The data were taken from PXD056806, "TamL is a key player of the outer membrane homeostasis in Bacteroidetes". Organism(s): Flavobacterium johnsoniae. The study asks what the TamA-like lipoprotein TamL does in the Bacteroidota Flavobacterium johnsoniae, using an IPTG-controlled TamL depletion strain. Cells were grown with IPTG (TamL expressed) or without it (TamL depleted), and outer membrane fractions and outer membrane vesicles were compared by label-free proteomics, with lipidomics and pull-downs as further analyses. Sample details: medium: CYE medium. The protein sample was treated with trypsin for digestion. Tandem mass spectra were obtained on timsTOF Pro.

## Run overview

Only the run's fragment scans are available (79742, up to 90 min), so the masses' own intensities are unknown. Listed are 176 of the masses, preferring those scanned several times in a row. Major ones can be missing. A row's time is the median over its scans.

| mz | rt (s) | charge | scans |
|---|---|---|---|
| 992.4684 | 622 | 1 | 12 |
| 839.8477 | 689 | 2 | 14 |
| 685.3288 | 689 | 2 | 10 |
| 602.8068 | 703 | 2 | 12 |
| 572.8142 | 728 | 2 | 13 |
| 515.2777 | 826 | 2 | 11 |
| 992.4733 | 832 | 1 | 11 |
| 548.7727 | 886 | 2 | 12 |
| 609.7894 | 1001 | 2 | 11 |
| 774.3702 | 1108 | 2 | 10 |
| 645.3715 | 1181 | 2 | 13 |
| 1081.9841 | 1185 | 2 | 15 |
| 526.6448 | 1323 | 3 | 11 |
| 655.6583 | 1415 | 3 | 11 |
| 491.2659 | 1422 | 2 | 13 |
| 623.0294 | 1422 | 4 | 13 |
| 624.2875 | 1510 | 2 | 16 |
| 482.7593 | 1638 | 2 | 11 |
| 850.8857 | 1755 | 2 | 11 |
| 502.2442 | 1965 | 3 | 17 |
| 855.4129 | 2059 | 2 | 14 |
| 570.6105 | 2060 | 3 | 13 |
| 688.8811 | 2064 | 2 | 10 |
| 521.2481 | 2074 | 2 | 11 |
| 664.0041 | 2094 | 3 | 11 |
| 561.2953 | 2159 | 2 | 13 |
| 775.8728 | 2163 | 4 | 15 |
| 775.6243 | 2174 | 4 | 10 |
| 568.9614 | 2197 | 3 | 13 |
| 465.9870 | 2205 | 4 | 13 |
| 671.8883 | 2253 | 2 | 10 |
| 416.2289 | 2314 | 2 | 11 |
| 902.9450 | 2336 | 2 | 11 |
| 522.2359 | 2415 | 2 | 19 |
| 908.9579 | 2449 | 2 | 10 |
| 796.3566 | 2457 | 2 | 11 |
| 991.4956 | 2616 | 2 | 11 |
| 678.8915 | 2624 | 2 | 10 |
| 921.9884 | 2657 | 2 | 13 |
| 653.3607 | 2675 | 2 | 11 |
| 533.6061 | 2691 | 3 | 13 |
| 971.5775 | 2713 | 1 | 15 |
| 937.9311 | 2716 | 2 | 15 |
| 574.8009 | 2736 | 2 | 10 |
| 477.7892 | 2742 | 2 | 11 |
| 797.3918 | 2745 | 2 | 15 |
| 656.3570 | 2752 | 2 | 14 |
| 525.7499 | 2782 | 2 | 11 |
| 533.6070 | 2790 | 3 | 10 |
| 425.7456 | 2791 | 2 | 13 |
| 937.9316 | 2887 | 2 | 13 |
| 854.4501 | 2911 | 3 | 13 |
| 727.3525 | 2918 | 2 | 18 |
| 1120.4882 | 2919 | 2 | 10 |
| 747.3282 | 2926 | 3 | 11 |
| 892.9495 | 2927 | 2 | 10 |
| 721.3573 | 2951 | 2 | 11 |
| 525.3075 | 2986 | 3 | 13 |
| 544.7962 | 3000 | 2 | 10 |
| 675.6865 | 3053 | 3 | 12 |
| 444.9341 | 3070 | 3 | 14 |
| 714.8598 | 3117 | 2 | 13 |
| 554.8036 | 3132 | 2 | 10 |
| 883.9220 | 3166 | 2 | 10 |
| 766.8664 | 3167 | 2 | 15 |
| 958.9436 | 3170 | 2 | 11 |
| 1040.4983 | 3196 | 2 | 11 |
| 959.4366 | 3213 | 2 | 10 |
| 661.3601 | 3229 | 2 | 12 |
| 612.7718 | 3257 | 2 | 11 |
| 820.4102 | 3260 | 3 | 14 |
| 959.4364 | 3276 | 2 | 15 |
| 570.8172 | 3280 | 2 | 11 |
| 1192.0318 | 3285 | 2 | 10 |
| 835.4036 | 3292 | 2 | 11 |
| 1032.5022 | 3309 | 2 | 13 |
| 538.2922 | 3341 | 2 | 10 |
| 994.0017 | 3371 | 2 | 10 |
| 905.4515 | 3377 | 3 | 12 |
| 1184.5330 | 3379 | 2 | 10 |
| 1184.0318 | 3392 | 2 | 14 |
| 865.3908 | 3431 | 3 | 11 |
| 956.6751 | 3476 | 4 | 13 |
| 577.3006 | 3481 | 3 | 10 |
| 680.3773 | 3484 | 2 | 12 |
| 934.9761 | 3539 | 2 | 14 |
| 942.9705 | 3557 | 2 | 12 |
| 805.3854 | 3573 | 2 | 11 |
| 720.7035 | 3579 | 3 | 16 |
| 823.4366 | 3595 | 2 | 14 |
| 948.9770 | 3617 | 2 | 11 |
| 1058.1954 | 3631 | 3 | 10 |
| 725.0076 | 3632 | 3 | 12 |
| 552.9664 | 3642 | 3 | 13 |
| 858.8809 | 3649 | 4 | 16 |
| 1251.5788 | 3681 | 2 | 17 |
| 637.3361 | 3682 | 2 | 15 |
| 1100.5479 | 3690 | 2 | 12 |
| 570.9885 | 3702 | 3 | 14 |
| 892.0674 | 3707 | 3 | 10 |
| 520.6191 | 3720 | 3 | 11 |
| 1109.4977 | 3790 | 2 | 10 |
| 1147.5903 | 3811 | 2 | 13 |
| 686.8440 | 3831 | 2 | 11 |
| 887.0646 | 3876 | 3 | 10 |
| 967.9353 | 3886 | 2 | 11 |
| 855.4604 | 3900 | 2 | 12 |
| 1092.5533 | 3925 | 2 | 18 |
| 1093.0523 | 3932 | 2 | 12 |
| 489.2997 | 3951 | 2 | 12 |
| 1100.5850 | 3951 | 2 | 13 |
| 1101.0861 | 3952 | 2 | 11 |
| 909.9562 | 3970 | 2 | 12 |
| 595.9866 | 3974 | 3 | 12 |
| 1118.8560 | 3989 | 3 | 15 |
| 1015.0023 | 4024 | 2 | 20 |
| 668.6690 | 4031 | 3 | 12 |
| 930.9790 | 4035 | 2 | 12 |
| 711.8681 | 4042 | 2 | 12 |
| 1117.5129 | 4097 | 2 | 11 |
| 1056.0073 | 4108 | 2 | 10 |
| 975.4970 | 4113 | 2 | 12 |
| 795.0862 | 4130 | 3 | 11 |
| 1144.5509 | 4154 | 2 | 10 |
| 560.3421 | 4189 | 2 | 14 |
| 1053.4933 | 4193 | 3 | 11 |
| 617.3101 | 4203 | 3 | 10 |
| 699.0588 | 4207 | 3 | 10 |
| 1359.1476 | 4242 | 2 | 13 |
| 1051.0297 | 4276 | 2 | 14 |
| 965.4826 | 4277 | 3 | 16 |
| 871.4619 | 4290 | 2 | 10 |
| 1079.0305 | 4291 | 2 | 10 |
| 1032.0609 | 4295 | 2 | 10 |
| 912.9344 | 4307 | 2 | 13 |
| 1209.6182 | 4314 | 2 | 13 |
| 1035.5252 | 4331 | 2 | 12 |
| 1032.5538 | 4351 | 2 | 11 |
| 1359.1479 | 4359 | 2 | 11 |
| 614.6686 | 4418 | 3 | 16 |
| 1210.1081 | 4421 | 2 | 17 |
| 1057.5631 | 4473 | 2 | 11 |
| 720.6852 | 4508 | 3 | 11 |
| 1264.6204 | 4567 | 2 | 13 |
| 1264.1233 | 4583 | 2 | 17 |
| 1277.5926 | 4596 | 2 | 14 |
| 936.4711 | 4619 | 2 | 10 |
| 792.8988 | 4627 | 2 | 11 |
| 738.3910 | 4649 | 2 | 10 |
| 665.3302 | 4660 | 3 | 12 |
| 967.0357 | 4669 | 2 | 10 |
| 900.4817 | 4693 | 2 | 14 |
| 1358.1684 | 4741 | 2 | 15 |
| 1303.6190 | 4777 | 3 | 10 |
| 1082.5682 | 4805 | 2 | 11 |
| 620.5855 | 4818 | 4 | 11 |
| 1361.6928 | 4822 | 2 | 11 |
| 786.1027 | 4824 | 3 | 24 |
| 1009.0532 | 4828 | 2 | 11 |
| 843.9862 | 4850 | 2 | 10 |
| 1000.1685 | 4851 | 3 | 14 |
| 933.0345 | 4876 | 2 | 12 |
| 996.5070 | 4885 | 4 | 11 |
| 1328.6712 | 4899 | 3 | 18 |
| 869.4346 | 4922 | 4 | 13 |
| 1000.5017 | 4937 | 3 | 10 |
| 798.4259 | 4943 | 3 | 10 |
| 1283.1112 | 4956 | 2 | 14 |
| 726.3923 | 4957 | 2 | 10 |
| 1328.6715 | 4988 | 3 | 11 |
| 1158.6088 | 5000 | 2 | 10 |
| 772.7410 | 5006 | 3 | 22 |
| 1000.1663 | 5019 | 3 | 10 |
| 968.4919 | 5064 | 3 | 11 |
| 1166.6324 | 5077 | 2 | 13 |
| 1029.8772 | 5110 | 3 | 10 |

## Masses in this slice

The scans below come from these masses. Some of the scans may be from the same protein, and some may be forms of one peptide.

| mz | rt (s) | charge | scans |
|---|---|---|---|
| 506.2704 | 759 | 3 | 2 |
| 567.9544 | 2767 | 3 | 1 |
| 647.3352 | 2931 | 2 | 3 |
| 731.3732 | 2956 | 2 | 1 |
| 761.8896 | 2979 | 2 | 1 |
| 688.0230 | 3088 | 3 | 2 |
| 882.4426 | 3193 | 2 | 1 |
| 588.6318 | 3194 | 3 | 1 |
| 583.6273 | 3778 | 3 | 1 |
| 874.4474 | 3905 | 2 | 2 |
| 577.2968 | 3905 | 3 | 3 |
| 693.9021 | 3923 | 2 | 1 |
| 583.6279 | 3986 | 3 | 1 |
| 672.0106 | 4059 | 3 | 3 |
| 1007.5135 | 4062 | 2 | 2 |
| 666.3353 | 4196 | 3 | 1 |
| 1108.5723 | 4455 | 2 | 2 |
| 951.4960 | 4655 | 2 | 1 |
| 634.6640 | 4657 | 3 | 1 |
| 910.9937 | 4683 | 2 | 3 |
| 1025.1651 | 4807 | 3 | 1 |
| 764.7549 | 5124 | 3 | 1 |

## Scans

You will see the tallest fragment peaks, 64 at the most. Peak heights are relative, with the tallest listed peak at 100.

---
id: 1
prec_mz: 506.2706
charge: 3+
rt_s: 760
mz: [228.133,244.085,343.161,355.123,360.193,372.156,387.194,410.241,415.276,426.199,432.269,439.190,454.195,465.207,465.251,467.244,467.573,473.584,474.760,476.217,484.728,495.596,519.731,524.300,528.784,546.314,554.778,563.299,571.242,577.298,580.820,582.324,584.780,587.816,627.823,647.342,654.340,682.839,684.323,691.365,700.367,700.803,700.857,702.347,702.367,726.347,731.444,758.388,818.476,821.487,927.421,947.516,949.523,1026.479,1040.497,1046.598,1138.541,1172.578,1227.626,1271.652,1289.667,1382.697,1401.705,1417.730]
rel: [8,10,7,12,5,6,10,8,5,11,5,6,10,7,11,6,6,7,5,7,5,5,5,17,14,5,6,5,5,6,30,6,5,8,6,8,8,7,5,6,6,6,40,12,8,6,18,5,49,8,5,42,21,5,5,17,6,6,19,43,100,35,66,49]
Fragment ions: y7 (731.44) | y8 +S (818.48) | y9 +E (947.52) | y10 +V (1046.60) | y11^2 +N (580.82) | y12 +E (1289.67) | y13 +Q (1417.73) | b2 +VQ (228.13) | y9-18^2 (465.25) | y12-18 (1271.65) | y13-18^2 (700.37) | y13-17^2 (700.86) | b4-17 (454.20) | int ENV (343.16)
Matches: {"VQENVESGKNSVVK": 0.99}

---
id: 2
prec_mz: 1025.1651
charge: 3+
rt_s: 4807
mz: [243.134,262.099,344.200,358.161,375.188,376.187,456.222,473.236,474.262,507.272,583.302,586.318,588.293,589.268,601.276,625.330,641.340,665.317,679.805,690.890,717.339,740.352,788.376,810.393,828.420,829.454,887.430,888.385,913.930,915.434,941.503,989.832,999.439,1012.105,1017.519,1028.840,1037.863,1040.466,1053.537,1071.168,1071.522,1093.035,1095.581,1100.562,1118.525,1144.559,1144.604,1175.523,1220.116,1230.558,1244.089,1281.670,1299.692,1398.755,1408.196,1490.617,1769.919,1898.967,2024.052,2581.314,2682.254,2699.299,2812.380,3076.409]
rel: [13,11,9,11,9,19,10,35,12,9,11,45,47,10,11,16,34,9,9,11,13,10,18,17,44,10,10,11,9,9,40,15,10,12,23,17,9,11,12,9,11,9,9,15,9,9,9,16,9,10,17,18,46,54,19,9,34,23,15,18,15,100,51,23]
Fragment ions: y2 +EN (262.10) | y3 +I (375.19) | y4 +V (474.26) | y5 +N (588.29) | y6 +E (717.34) | y7 +A (788.38) | y11 (1175.52) | y13 +WE (1490.62) | b5 (473.24) | b6 +L (586.32) | b9 +GNA (828.42) | b10 +L (941.50) | b14 (1299.69) | b15 +V (1398.76) | b18 +GQW (1769.92) | b19 +E (1898.97) | b27 (2699.30) | b28 +I (2812.38) | y3-17 (358.16) | b7-18 (625.33) | b8-17 (740.35) | b12-18 (1095.58) | b14-18 (1281.67) | b27-17 (2682.25) | int IE (243.13)
Matches: {"SATNVLGNALATSVVGQWEGNDTAENVIEN": 0.99}

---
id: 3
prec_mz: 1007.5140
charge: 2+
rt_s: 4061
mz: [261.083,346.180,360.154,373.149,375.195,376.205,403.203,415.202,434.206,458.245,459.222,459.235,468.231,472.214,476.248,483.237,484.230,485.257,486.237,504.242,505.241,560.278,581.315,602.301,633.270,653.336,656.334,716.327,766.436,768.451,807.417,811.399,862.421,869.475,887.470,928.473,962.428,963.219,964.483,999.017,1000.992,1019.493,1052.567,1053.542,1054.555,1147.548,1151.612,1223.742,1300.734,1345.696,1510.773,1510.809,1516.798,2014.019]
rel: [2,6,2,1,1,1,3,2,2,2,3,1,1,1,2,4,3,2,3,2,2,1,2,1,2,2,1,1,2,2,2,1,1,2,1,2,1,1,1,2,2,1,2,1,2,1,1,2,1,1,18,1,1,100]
Fragment ions: y3 +NGR (346.18) | y4 +H (483.24) | y6 +AV (653.34) | y7 +I (766.44) | y10 +GQT (1052.57) | y11 +V (1151.61) | y14 +PDF (1510.77) | y17^2 +MIT (928.47) | b4 (403.20) | b5 +T (504.24) | b7 +PD (716.33) | b10 +FVG (1019.49) | b11 +Q (1147.55) | b5-18 (486.24) | prec-17^2 (999.02) | prec (2014.02) | int PDF (360.15) | int PDFV (459.22)
Matches: {"ASMITPDFVGQTIAVHNGR": 0.99}

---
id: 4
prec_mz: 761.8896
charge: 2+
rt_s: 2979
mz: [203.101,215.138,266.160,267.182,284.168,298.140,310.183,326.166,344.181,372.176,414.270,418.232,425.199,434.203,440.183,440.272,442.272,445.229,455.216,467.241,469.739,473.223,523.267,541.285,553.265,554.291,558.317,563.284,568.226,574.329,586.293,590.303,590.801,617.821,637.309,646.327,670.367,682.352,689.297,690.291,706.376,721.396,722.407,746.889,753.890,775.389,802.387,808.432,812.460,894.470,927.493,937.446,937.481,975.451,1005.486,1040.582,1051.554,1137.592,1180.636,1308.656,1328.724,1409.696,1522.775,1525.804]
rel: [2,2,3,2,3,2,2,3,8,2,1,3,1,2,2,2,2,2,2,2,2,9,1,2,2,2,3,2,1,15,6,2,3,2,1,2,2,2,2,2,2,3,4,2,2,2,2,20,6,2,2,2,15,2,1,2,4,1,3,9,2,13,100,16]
Fragment ions: y5 (574.33) | y6 +F (721.40) | y7 +S (808.43) | y8 +E (937.48) | y10^2 +EL (590.30) | y11 +E (1308.66) | y12 +T (1409.70) | b2 +LT (215.14) | b3 +E (344.18) | b4 +E (473.22) | b7 +LES (802.39) | b3-18 (326.17) | b4-18 (455.22) | a4 (445.23) | prec (1522.78) | int EEL (372.18) | y10^2 isotope (590.80)
Matches: {"LTEELESFGVKDR": 0.99}

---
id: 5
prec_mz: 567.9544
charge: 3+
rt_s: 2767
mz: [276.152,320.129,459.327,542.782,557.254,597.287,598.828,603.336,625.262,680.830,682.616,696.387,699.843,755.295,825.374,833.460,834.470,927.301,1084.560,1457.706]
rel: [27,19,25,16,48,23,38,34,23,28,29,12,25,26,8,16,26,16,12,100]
Fragment ions: y2 +EK (276.15) | y7 (833.46) | y10^2 +IYS (598.83) | y12 +C[Carbamidomethyl]T (1457.71)
Matches: {"MIC[Carbamidomethyl]TIYSHHLGLEK": 0.90}

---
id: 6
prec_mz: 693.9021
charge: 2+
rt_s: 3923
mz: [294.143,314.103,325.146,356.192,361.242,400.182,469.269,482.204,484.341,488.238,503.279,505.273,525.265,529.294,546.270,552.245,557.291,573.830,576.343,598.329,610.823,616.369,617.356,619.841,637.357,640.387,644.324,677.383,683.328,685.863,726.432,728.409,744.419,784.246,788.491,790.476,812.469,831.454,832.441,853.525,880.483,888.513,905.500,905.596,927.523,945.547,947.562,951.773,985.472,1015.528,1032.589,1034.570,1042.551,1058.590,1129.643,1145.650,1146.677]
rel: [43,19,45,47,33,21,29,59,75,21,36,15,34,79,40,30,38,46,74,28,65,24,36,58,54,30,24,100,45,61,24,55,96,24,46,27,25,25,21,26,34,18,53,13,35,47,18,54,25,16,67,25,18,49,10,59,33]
Fragment ions: y3 +LTK (361.24) | y5 +SQ (576.34) | y6 +T (677.38) | y7 +L (790.48) | y9 +QN (1032.59) | y10 +L (1145.65) | y11^2 +Q (637.36) | y9-17 (1015.53) | b8-18 (880.48) | int LQN (356.19)
Matches: {"IQLQNLTSQLTK": 0.99}
Likely co-fragmented peptide: TDLNLSGALIQDK (2+, m/z 694.37): b5 (557.29) | y5 (616.37) | b6 (644.32) | y8 (831.45) | y10 (1058.59)

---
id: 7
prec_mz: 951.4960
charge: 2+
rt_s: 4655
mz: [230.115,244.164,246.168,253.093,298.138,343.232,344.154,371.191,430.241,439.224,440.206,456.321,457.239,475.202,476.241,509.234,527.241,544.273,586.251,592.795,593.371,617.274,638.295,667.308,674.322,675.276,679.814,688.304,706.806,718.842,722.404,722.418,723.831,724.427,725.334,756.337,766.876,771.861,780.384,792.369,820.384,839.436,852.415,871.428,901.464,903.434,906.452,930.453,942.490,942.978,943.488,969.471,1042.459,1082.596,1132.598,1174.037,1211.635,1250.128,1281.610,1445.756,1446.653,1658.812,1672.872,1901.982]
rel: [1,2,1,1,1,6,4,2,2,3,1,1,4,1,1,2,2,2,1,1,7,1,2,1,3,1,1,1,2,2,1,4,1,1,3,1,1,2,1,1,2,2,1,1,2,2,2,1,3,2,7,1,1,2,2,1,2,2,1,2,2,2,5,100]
Fragment ions: y2 +PK (244.16) | y3 +V (343.23) | y4 +I (456.32) | y5 +H (593.37) | y6 +E (722.42) | y9 +NFV (1082.60) | y10 +E (1211.64) | y12 +SF (1445.76) | y14 +NL (1672.87) | b2 +TQ (230.12) | b3 +N (344.15) | b4 +L (457.24) | b5 +S (544.27) | b7 +FE (820.38) | b12 (1446.65) | b12^2 (723.83) | b13^2 +I (780.38) | b14 +V (1658.81) | b4-18 (439.22) | b4-17 (440.21) | b5-17 (527.24) | b6-17 (674.32) | b13-17^2 (771.86) | prec-18^2 (942.49) | prec-17^2 (942.98)
Matches: {"TQNLSFENFVEHIVPK": 0.99}

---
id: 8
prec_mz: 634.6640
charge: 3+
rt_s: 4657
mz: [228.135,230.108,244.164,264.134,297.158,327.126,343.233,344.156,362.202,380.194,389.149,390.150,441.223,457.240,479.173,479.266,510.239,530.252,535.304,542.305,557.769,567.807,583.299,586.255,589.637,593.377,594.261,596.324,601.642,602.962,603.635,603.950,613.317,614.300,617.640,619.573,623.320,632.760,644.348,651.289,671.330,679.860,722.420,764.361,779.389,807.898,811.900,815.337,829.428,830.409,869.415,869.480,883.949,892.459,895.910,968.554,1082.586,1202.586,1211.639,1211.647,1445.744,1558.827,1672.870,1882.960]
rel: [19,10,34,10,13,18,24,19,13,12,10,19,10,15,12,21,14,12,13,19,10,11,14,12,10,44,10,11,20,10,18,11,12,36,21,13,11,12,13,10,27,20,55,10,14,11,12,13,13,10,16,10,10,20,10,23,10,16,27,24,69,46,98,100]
The same neutral mass as scan 7, in a different charge state and at about the same time. The peaks in common include scan 7's b4, y2, y3, y5, y6, y10, y12 and y14.
Fragment ions: y2 +PK (244.16) | y3 +V (343.23) | y5 +HI (593.38) | y6 +E (722.42) | y8 +FV (968.55) | y10 +EN (1211.64) | y11^2 +F (679.86) | y12 +S (1445.74) | y13 +L (1558.83) | y14 +N (1672.87) | b3 +TQN (344.16) | b4 +L (457.24) | y15-17^2 (892.46) | b3-17 (327.13) | int NL (228.14) | int EHI (380.19)
Matches: {"TQNLSFENFVEHIVPK": 0.99}

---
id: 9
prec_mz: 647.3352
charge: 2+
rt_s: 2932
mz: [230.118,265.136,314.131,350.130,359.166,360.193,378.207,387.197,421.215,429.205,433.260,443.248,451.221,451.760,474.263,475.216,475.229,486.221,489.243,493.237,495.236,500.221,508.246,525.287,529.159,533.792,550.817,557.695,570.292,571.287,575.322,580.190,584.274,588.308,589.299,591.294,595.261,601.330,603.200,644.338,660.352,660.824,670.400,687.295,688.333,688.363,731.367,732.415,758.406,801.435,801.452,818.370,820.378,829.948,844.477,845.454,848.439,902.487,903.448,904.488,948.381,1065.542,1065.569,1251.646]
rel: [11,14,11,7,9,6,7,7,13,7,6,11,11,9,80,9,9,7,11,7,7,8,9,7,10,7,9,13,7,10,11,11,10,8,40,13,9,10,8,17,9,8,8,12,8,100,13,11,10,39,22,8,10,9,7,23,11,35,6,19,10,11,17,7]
Fragment ions: y4 (474.26) | y5 +D (589.30) | y6 +V (688.36) | y7 +I (801.45) | y8 +T (902.49) | y8^2 (451.76) | y9 +Y (1065.57) | b4 (493.24) | y3-17 (360.19) | y5-18 (571.29) | y8-17^2 (443.25) | b4-18 (475.22) | b5-18 (588.31) | int YTI (378.21)
Matches: {"EVYTIVDPTTR": 0.99}

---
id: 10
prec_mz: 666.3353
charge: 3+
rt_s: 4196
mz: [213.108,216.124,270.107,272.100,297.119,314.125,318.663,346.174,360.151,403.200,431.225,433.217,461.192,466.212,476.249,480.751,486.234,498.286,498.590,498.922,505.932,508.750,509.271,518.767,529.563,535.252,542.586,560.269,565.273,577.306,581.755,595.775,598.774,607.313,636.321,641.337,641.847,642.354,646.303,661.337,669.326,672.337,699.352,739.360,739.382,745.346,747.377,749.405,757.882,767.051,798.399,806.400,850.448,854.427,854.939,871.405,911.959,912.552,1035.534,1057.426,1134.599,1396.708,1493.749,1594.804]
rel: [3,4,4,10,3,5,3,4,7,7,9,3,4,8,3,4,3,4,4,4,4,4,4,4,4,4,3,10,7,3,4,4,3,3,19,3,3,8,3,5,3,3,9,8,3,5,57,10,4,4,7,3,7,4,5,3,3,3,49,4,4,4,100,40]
Against scan 3, this peptide measures about 17.03 Da lighter. Shared peaks include that scan's b4. Moved by the same mass: scan 3's y4 to 466.21, y6 to 636.32, y7 to 749.41, y10 to 1035.53, y11 to 1134.60.
Fragment ions: y4 (466.21) | y6 +AV (636.32) | y6^2 (318.66) | y7 +I (749.41) | y8 +T (850.45) | y10 +GQ (1035.53) | y11 +V (1134.60) | y12^2 +F (641.34) | y13 +D (1396.71) | y14 +P (1493.75) | y14^2 (747.38) | y15 +T (1594.80) | b4 (403.20) | y9-18^2 (480.75) | b5-18 (486.23)
Matches: {"ASMITPDFVGQTIAVHN[Ammonia-loss]GR": 0.70, "anything else": 0.30}

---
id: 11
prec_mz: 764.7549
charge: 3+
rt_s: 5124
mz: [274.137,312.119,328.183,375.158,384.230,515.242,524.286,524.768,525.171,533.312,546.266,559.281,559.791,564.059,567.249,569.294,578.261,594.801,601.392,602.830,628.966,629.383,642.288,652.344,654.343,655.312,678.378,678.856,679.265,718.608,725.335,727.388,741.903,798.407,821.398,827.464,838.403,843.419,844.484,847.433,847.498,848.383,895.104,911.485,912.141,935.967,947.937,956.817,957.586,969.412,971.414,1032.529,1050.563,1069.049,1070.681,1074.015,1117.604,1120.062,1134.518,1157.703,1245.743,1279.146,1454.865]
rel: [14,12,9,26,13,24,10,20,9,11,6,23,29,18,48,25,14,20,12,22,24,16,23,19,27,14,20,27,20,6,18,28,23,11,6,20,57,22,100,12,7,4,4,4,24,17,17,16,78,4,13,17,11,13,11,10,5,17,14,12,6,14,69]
Fragment ions: y5 (601.39) | y7 +GW (844.48) | y8 +I (957.59) | y9 +L (1070.68) | y10 +S (1157.70) | y13 +PLS (1454.87) | b5 (567.25) | b8 +IGT (838.40) | b10^2 +PL (524.77) | y7-17 (827.46) | b11-18^2 (559.28) | a3 (274.14)
Matches: {"ETAHQIGTPLSSLIGWVEILK": 0.90}

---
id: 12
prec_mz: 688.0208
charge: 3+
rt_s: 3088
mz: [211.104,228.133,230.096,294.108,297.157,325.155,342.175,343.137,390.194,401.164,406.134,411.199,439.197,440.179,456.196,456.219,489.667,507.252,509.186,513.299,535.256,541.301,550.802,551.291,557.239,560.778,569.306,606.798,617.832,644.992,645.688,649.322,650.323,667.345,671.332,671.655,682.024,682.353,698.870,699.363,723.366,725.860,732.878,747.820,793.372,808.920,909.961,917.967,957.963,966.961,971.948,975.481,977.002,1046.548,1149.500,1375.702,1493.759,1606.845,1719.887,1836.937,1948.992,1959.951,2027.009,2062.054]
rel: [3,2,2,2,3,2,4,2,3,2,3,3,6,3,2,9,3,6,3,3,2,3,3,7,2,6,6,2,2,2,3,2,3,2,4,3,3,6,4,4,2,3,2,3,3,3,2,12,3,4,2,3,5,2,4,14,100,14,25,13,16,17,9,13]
Fragment ions: y9^2 (560.78) | y11^2 +YI (698.87) | y12 +P (1493.76) | y13 +L (1606.85) | y15^2 +NN (917.97) | y16 +N (1948.99) | b2 +IN (228.13) | b3 +N (342.18) | b4 +N (456.22) | b5 +L (569.31) | b2-17 (211.10) | b3-17 (325.16) | b4-17 (439.20) | b5-18 (551.29) | b6-17 (649.32) | prec-18^3 (682.02) | prec-17^3 (682.35) | prec (2062.05) | int NNN (343.14)
Matches: {"INNNLPYIESERETTIR": 0.90}

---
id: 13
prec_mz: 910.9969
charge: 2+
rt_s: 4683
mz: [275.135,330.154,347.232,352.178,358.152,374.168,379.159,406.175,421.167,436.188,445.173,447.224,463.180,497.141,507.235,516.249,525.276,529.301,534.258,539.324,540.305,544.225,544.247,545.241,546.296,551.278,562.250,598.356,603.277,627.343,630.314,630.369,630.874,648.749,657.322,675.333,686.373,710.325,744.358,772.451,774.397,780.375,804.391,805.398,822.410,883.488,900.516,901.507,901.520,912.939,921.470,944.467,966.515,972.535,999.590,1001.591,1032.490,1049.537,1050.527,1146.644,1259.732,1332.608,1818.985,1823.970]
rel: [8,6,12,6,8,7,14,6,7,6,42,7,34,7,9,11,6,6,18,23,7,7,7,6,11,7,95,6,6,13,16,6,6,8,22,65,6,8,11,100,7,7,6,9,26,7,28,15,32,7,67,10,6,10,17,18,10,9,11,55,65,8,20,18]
Fragment ions: y3 +ISK (347.23) | y7 (772.45) | y8 +Q (900.52) | y9 +V (999.59) | y10 +F (1146.64) | y11 +L (1259.73) | y11^2 (630.37) | b4 (463.18) | b5 +V (562.25) | b6 +L (675.33) | b7 +F (822.41) | b8 +V (921.47) | b9 +Q (1049.54) | y8-17 (883.49) | b4-18 (445.17) | b5-18 (544.25) | b6-18 (657.32) | b7-18 (804.39) | b9-17 (1032.49) | a5 (534.26) | y11^2 isotope (630.87) | y8 isotope (901.52)
Matches: {"EFDAVLFVQPNTIISK": 0.90}

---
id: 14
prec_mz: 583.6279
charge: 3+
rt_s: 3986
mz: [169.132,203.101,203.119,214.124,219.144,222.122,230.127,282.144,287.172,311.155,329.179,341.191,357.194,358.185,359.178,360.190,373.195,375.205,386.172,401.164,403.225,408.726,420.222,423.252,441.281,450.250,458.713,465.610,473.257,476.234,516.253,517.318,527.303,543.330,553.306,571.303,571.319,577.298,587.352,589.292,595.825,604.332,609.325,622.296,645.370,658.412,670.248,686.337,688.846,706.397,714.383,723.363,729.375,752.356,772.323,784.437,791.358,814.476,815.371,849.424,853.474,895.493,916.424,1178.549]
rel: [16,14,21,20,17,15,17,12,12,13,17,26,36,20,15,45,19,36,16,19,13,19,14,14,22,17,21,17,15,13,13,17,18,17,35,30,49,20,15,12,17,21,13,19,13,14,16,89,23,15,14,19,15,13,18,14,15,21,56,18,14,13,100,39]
Fragment ions: y3 +GHK (341.19) | y5 +MV (571.30) | y6 +N[Deamidated] (686.34) | y7 +E (815.37) | y8 +T (916.42) | y8^2 (458.71) | y10 +YV (1178.55) | b3 +QFV (375.21) | b5 +PV (571.32) | b3-18 (357.19) | b5-18 (553.31) | a5 (543.33) | int PVY (360.19)
Matches: {"QFVPVYVTEN[Deamidated]MVGHK": 0.95}

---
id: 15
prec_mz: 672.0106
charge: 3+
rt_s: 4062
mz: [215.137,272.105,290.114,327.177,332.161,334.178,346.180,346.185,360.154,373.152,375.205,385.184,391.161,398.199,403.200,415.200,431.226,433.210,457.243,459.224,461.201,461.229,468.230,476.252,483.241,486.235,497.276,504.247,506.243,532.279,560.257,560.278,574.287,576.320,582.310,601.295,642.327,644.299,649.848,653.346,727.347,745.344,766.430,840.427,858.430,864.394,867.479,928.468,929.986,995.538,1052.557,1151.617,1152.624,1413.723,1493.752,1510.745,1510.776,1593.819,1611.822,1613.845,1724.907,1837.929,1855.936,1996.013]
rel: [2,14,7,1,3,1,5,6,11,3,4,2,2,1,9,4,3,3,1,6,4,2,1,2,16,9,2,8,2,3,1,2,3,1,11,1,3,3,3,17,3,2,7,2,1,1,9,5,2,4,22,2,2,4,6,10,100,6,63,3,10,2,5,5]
The same neutral mass as scan 3, at another charge and at about the same time. Recurring here: that scan's y3, y4, y6, y7, y10, y11, y14 and y17^2.
Fragment ions: y3 +NGR (346.19) | y4 +H (483.24) | y5 +V (582.31) | y6 +A (653.35) | y6^2 (327.18) | y7 +I (766.43) | y8 +T (867.48) | y9 +Q (995.54) | y10 +G (1052.56) | y11 +V (1151.62) | y11^2 (576.32) | y12^2 +F (649.85) | y13 +D (1413.72) | y14 +P (1510.78) | y15 +T (1611.82) | y16 +I (1724.91) | y17 +M (1855.94) | y17^2 (928.47) | b3 +ASM (290.11) | b4 +I (403.20) | b5 +T (504.25) | b6 +P (601.30) | y7-17^2 (375.21) | y14-17 (1493.75) | y15-18 (1593.82) | y17-18 (1837.93) | b3-18 (272.11) | b4-18 (385.18) | b5-18 (486.24) | a5 (476.25) | int IT (215.14) | int SMI (332.16) | int MIT (346.18) | int PDF (360.15) | int SMIT (433.21) | int PDFV (459.22) | int TPDF (461.20) | int PDFVGQ (644.30) | y11 isotope (1152.62)
Matches: {"ASMITPDFVGQTIAVHNGR": 0.99}

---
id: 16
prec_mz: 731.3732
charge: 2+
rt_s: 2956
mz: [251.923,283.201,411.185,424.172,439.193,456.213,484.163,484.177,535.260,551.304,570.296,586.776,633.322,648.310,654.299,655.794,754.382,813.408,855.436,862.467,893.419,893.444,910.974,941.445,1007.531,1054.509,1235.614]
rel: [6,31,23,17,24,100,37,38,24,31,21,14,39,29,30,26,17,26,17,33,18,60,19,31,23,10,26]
Fragment ions: y5 (633.32) | y7 +PY (893.44) | b4 (456.21) | b4-17 (439.19) | b5-18 (551.30) | b9-17 (1054.51)
Matches: {"INNNLPYIESER": 0.90}

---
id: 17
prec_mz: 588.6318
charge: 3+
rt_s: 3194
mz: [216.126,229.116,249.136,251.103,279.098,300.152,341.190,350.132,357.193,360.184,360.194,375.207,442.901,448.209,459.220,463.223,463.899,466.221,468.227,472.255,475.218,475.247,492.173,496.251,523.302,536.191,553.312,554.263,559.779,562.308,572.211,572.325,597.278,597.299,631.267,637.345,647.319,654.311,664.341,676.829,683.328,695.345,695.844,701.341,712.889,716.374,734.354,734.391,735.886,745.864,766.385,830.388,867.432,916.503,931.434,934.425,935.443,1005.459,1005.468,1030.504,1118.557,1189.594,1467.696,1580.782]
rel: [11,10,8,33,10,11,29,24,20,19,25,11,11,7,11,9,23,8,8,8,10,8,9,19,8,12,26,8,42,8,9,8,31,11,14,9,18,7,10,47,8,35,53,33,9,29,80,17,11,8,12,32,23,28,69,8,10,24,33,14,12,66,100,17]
Against scan 14, the neutral mass is about 15.01 Da heavier. Shared peaks include that scan's b3 and y3. Shifted by that mass, divided by the ion's charge: that scan's y6 to 701.34, y7 to 830.39, y8 to 931.43, y8^2 to 466.22.
Fragment ions: y3 +GHK (341.19) | y6 +NM[Oxidation]V (701.34) | y7 +E (830.39) | y8 +T (931.43) | y8^2 (466.22) | y9 +V (1030.50) | y10^2 +Y (597.28) | y12^2 +PV (695.35) | y12^3 (463.90) | b3 +QFV (375.21) | b4 +P (472.26) | b6 +VY (734.39) | y5-64 (523.30) | y6-64 (637.35) | y7-64 (766.39) | y8-64 (867.43) | y13-18^2 (735.89) | b3-18 (357.19) | b5-18 (553.31) | b6-18 (716.37) | b8-18 (916.50) | int PVY (360.19) | y12^2 isotope (695.84)
Matches: {"QFVPVYVTENM[Oxidation]VGHK": 0.99}
Likely co-fragmented peptide: ADIDYALAEAHTTYGR (3+, m/z 589.62): y4 (496.25) | y5 (597.30) | y10 (1118.56) | y11 (1189.59) | y13 (1467.70) | y14 (1580.78)

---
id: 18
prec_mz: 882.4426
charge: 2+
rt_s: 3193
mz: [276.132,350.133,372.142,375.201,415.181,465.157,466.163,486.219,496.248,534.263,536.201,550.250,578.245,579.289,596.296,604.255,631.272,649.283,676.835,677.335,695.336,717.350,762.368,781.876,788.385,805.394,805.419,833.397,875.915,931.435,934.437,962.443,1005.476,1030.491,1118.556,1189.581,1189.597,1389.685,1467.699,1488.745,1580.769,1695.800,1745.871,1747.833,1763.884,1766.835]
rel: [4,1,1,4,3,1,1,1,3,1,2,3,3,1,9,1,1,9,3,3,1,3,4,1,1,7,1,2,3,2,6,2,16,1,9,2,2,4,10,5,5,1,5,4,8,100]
Same neutral mass as scan 17, in a different charge state and at about the same time. The peaks in common include scan 17's b3, y8, y9 and y12^2.
Fragment ions: y8 (931.44) | y9 +V (1030.49) | y12 +PVY (1389.69) | y12^2 (695.34) | y13 +V (1488.75) | b2 +QF (276.13) | b3 +V (375.20) | b6-17 (717.35)
Matches: {"QFVPVYVTENM[Oxidation]VGHK": 0.90}

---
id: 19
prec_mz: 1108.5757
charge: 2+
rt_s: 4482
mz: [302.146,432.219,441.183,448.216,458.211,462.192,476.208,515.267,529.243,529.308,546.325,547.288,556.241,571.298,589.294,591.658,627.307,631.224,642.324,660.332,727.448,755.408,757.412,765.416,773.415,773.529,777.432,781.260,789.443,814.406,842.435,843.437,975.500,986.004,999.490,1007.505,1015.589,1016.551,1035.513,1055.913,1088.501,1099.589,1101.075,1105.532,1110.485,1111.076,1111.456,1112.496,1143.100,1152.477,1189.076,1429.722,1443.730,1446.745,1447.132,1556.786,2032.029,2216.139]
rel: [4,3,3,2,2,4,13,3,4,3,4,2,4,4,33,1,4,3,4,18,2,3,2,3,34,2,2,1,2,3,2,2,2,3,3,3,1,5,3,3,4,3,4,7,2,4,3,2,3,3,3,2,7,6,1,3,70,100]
Fragment ions: y5 (546.33) | y10 (1105.53) | y13 +PQI (1443.73) | y14 +I (1556.79) | y18 (2032.03) | b6 (660.33) | b7 +I (773.42) | y10-17 (1088.50) | y18-18^2 (1007.51) | b6-18 (642.32) | b7-18 (755.41) | prec (2216.14) | int PSYQI (589.29)
Matches: {"AIPSYQIPQIDDSELTANLK": 0.90}

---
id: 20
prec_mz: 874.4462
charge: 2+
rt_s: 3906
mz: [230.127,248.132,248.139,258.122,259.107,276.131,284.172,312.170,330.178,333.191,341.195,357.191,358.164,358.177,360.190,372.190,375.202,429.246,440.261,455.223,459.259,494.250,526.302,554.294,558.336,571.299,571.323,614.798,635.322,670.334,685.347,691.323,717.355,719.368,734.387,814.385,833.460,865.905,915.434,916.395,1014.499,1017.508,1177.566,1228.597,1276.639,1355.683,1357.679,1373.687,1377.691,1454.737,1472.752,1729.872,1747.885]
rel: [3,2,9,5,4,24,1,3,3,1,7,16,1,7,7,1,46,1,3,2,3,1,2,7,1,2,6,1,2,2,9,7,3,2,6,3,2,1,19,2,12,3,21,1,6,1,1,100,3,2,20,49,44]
Against scan 14, this peptide measures about 0.98 Da lighter. The peaks in common include that scan's b3, b5, y3 and y5. Moved by the same mass: scan 14's y6 to 685.35, y7 to 814.39, y8 to 915.43.
Fragment ions: y2 +HK (284.17) | y3 +G (341.20) | y4 +V (440.26) | y5 +M (571.30) | y6 +N (685.35) | y7 +E (814.39) | y8 +T (915.43) | y9 +V (1014.50) | y11 +VY (1276.64) | y12 +P (1373.69) | y13 +V (1472.75) | b2 +QF (276.13) | b3 +V (375.20) | b5 +PV (571.32) | b6 +Y (734.39) | b7 +V (833.46) | y12-18 (1355.68) | y13-18 (1454.74) | b2-18 (258.12) | b2-17 (259.11) | b3-18 (357.19) | b3-17 (358.18) | b4-17 (455.22) | b5-17 (554.29) | b6-17 (717.36) | a2 (248.14) | prec (1747.89) | int PVY (360.19) | int VPVY (459.26)
Matches: {"QFVPVYVTENMVGHK": 0.99}

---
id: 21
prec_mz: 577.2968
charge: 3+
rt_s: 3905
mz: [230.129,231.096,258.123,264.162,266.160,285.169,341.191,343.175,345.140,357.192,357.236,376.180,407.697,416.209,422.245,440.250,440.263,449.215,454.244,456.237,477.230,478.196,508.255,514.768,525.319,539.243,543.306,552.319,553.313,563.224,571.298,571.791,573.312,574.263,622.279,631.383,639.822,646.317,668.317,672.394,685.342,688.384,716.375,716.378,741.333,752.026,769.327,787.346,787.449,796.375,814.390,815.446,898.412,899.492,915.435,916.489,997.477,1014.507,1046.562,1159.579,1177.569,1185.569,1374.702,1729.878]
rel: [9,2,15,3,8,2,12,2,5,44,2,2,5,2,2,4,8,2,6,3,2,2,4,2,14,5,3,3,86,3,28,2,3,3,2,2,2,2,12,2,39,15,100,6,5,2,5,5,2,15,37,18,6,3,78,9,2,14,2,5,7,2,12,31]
Fragment ions: nothing assigned
Matches: none found

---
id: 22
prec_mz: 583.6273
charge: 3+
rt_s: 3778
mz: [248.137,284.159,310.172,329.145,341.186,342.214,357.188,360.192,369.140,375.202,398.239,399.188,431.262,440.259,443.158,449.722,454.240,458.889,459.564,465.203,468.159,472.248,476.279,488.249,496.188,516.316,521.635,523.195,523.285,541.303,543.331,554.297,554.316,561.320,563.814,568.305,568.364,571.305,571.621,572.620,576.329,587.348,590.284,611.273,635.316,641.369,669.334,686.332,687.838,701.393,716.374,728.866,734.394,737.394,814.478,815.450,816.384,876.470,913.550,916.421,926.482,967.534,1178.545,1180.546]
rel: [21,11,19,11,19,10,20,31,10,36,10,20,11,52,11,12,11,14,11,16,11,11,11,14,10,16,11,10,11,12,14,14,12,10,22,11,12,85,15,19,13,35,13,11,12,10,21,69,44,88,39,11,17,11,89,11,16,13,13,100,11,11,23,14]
Same precursor as scan 14, but 3 min earlier. Recurring here: scan 14's b3, y3, y5, y6, y8 and y10.
Fragment ions: y3 +GHK (341.19) | y4 +V (440.26) | y5 +M (571.31) | y6 +N[Deamidated] (686.33) | y8 +TE (916.42) | y10 +YV (1178.55) | y12^2 +PV (687.84) | b3 +QFV (375.20) | b4 +P (472.25) | b6 +VY (734.39) | y7-18^2 (399.19) | y13-17^2 (728.87) | b3-18 (357.19) | b4-18 (454.24) | b5-17 (554.30) | b6-18 (716.37) | b7-18 (815.45) | a2 (248.14) | int PVY (360.19)
Matches: {"QFVPVYVTEN[Deamidated]MVGHK": 0.99}

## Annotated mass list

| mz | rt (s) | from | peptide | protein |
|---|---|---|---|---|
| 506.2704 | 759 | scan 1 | VQENVESGKNSVVK | rpsS |
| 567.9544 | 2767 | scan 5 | MIC[Carbamidomethyl]TIYSHHLGLEK | DUF4272 domain-containing protein (A5FCI8) |
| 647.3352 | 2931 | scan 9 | EVYTIVDPTTR | Hypothetical lipoprotein (A5FLB6) |
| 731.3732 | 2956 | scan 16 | INNNLPYIESER | DUF4272 domain-containing protein (A5FCI8) |
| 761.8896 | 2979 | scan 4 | LTEELESFGVKDR | Na+/H+-dicarboxylate symporter (A0A1M5ID23) |
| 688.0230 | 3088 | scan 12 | INNNLPYIESERETTIR | DUF4272 domain-containing protein (A5FCI8) |
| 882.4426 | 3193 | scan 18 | QFVPVYVTENM[Oxidation]VGHK | rpsS |
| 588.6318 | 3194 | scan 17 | QFVPVYVTENM[Oxidation]VGHK | rpsS |
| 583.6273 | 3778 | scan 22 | QFVPVYVTEN[Deamidated]MVGHK | rpsS |
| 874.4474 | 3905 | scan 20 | QFVPVYVTENMVGHK | rpsS |
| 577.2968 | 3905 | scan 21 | unassigned | - |
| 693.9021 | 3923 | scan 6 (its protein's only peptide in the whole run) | IQLQNLTSQLTK | HI0933 family protein (A5FK47) (rests on one peptide) |
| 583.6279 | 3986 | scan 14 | QFVPVYVTEN[Deamidated]MVGHK | rpsS |
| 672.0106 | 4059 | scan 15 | ASMITPDFVGQTIAVHNGR | rpsS |
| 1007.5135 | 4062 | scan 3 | ASMITPDFVGQTIAVHNGR | rpsS |
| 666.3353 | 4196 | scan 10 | ASMITPDFVGQTIAVHN[Ammonia-loss]GR (uncertain) | rpsS, if the peptide is right |
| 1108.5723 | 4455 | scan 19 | AIPSYQIPQIDDSELTANLK | DUF4272 domain-containing protein (A5FCI8) |
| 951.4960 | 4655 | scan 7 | TQNLSFENFVEHIVPK | Na+/H+-dicarboxylate symporter (A0A1M5ID23) |
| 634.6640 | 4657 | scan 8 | TQNLSFENFVEHIVPK | Na+/H+-dicarboxylate symporter (A0A1M5ID23) |
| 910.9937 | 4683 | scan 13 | EFDAVLFVQPNTIISK | DUF4272 domain-containing protein (A5FCI8) |
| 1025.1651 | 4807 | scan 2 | SATNVLGNALATSVVGQWEGNDTAENVIEN | Na+/H+-dicarboxylate symporter (A0A1M5ID23) |
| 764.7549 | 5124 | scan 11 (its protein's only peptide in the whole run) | ETAHQIGTPLSSLIGWVEILK | histidine kinase (A0A1M5GBE1) (rests on one peptide) |

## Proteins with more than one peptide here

- Scans 1, 3, 14, 15, 17, 18, 20 and 22: 3 peptides of Small ribosomal subunit protein uS19 (rpsS, A5FMZ6). These scans cover residues 19-32 and 37-70 of its 92 residues. Scan 10 may belong here too.
- Scans 2, 4, 7 and 8: 3 peptides of Na+/H+-dicarboxylate symporter (SAMN05444388_10245, A0A1M5ID23). These scans cover residues 137-152, 290-302 and 397-426 of its 426 residues.
- Scans 5, 12, 13, 16 and 19: 5 peptides of DUF4272 domain-containing protein (Fjoh_4073, A5FCI8). These scans cover residues 1-14, 58-77, 130-145 and 209-225 of its 403 residues.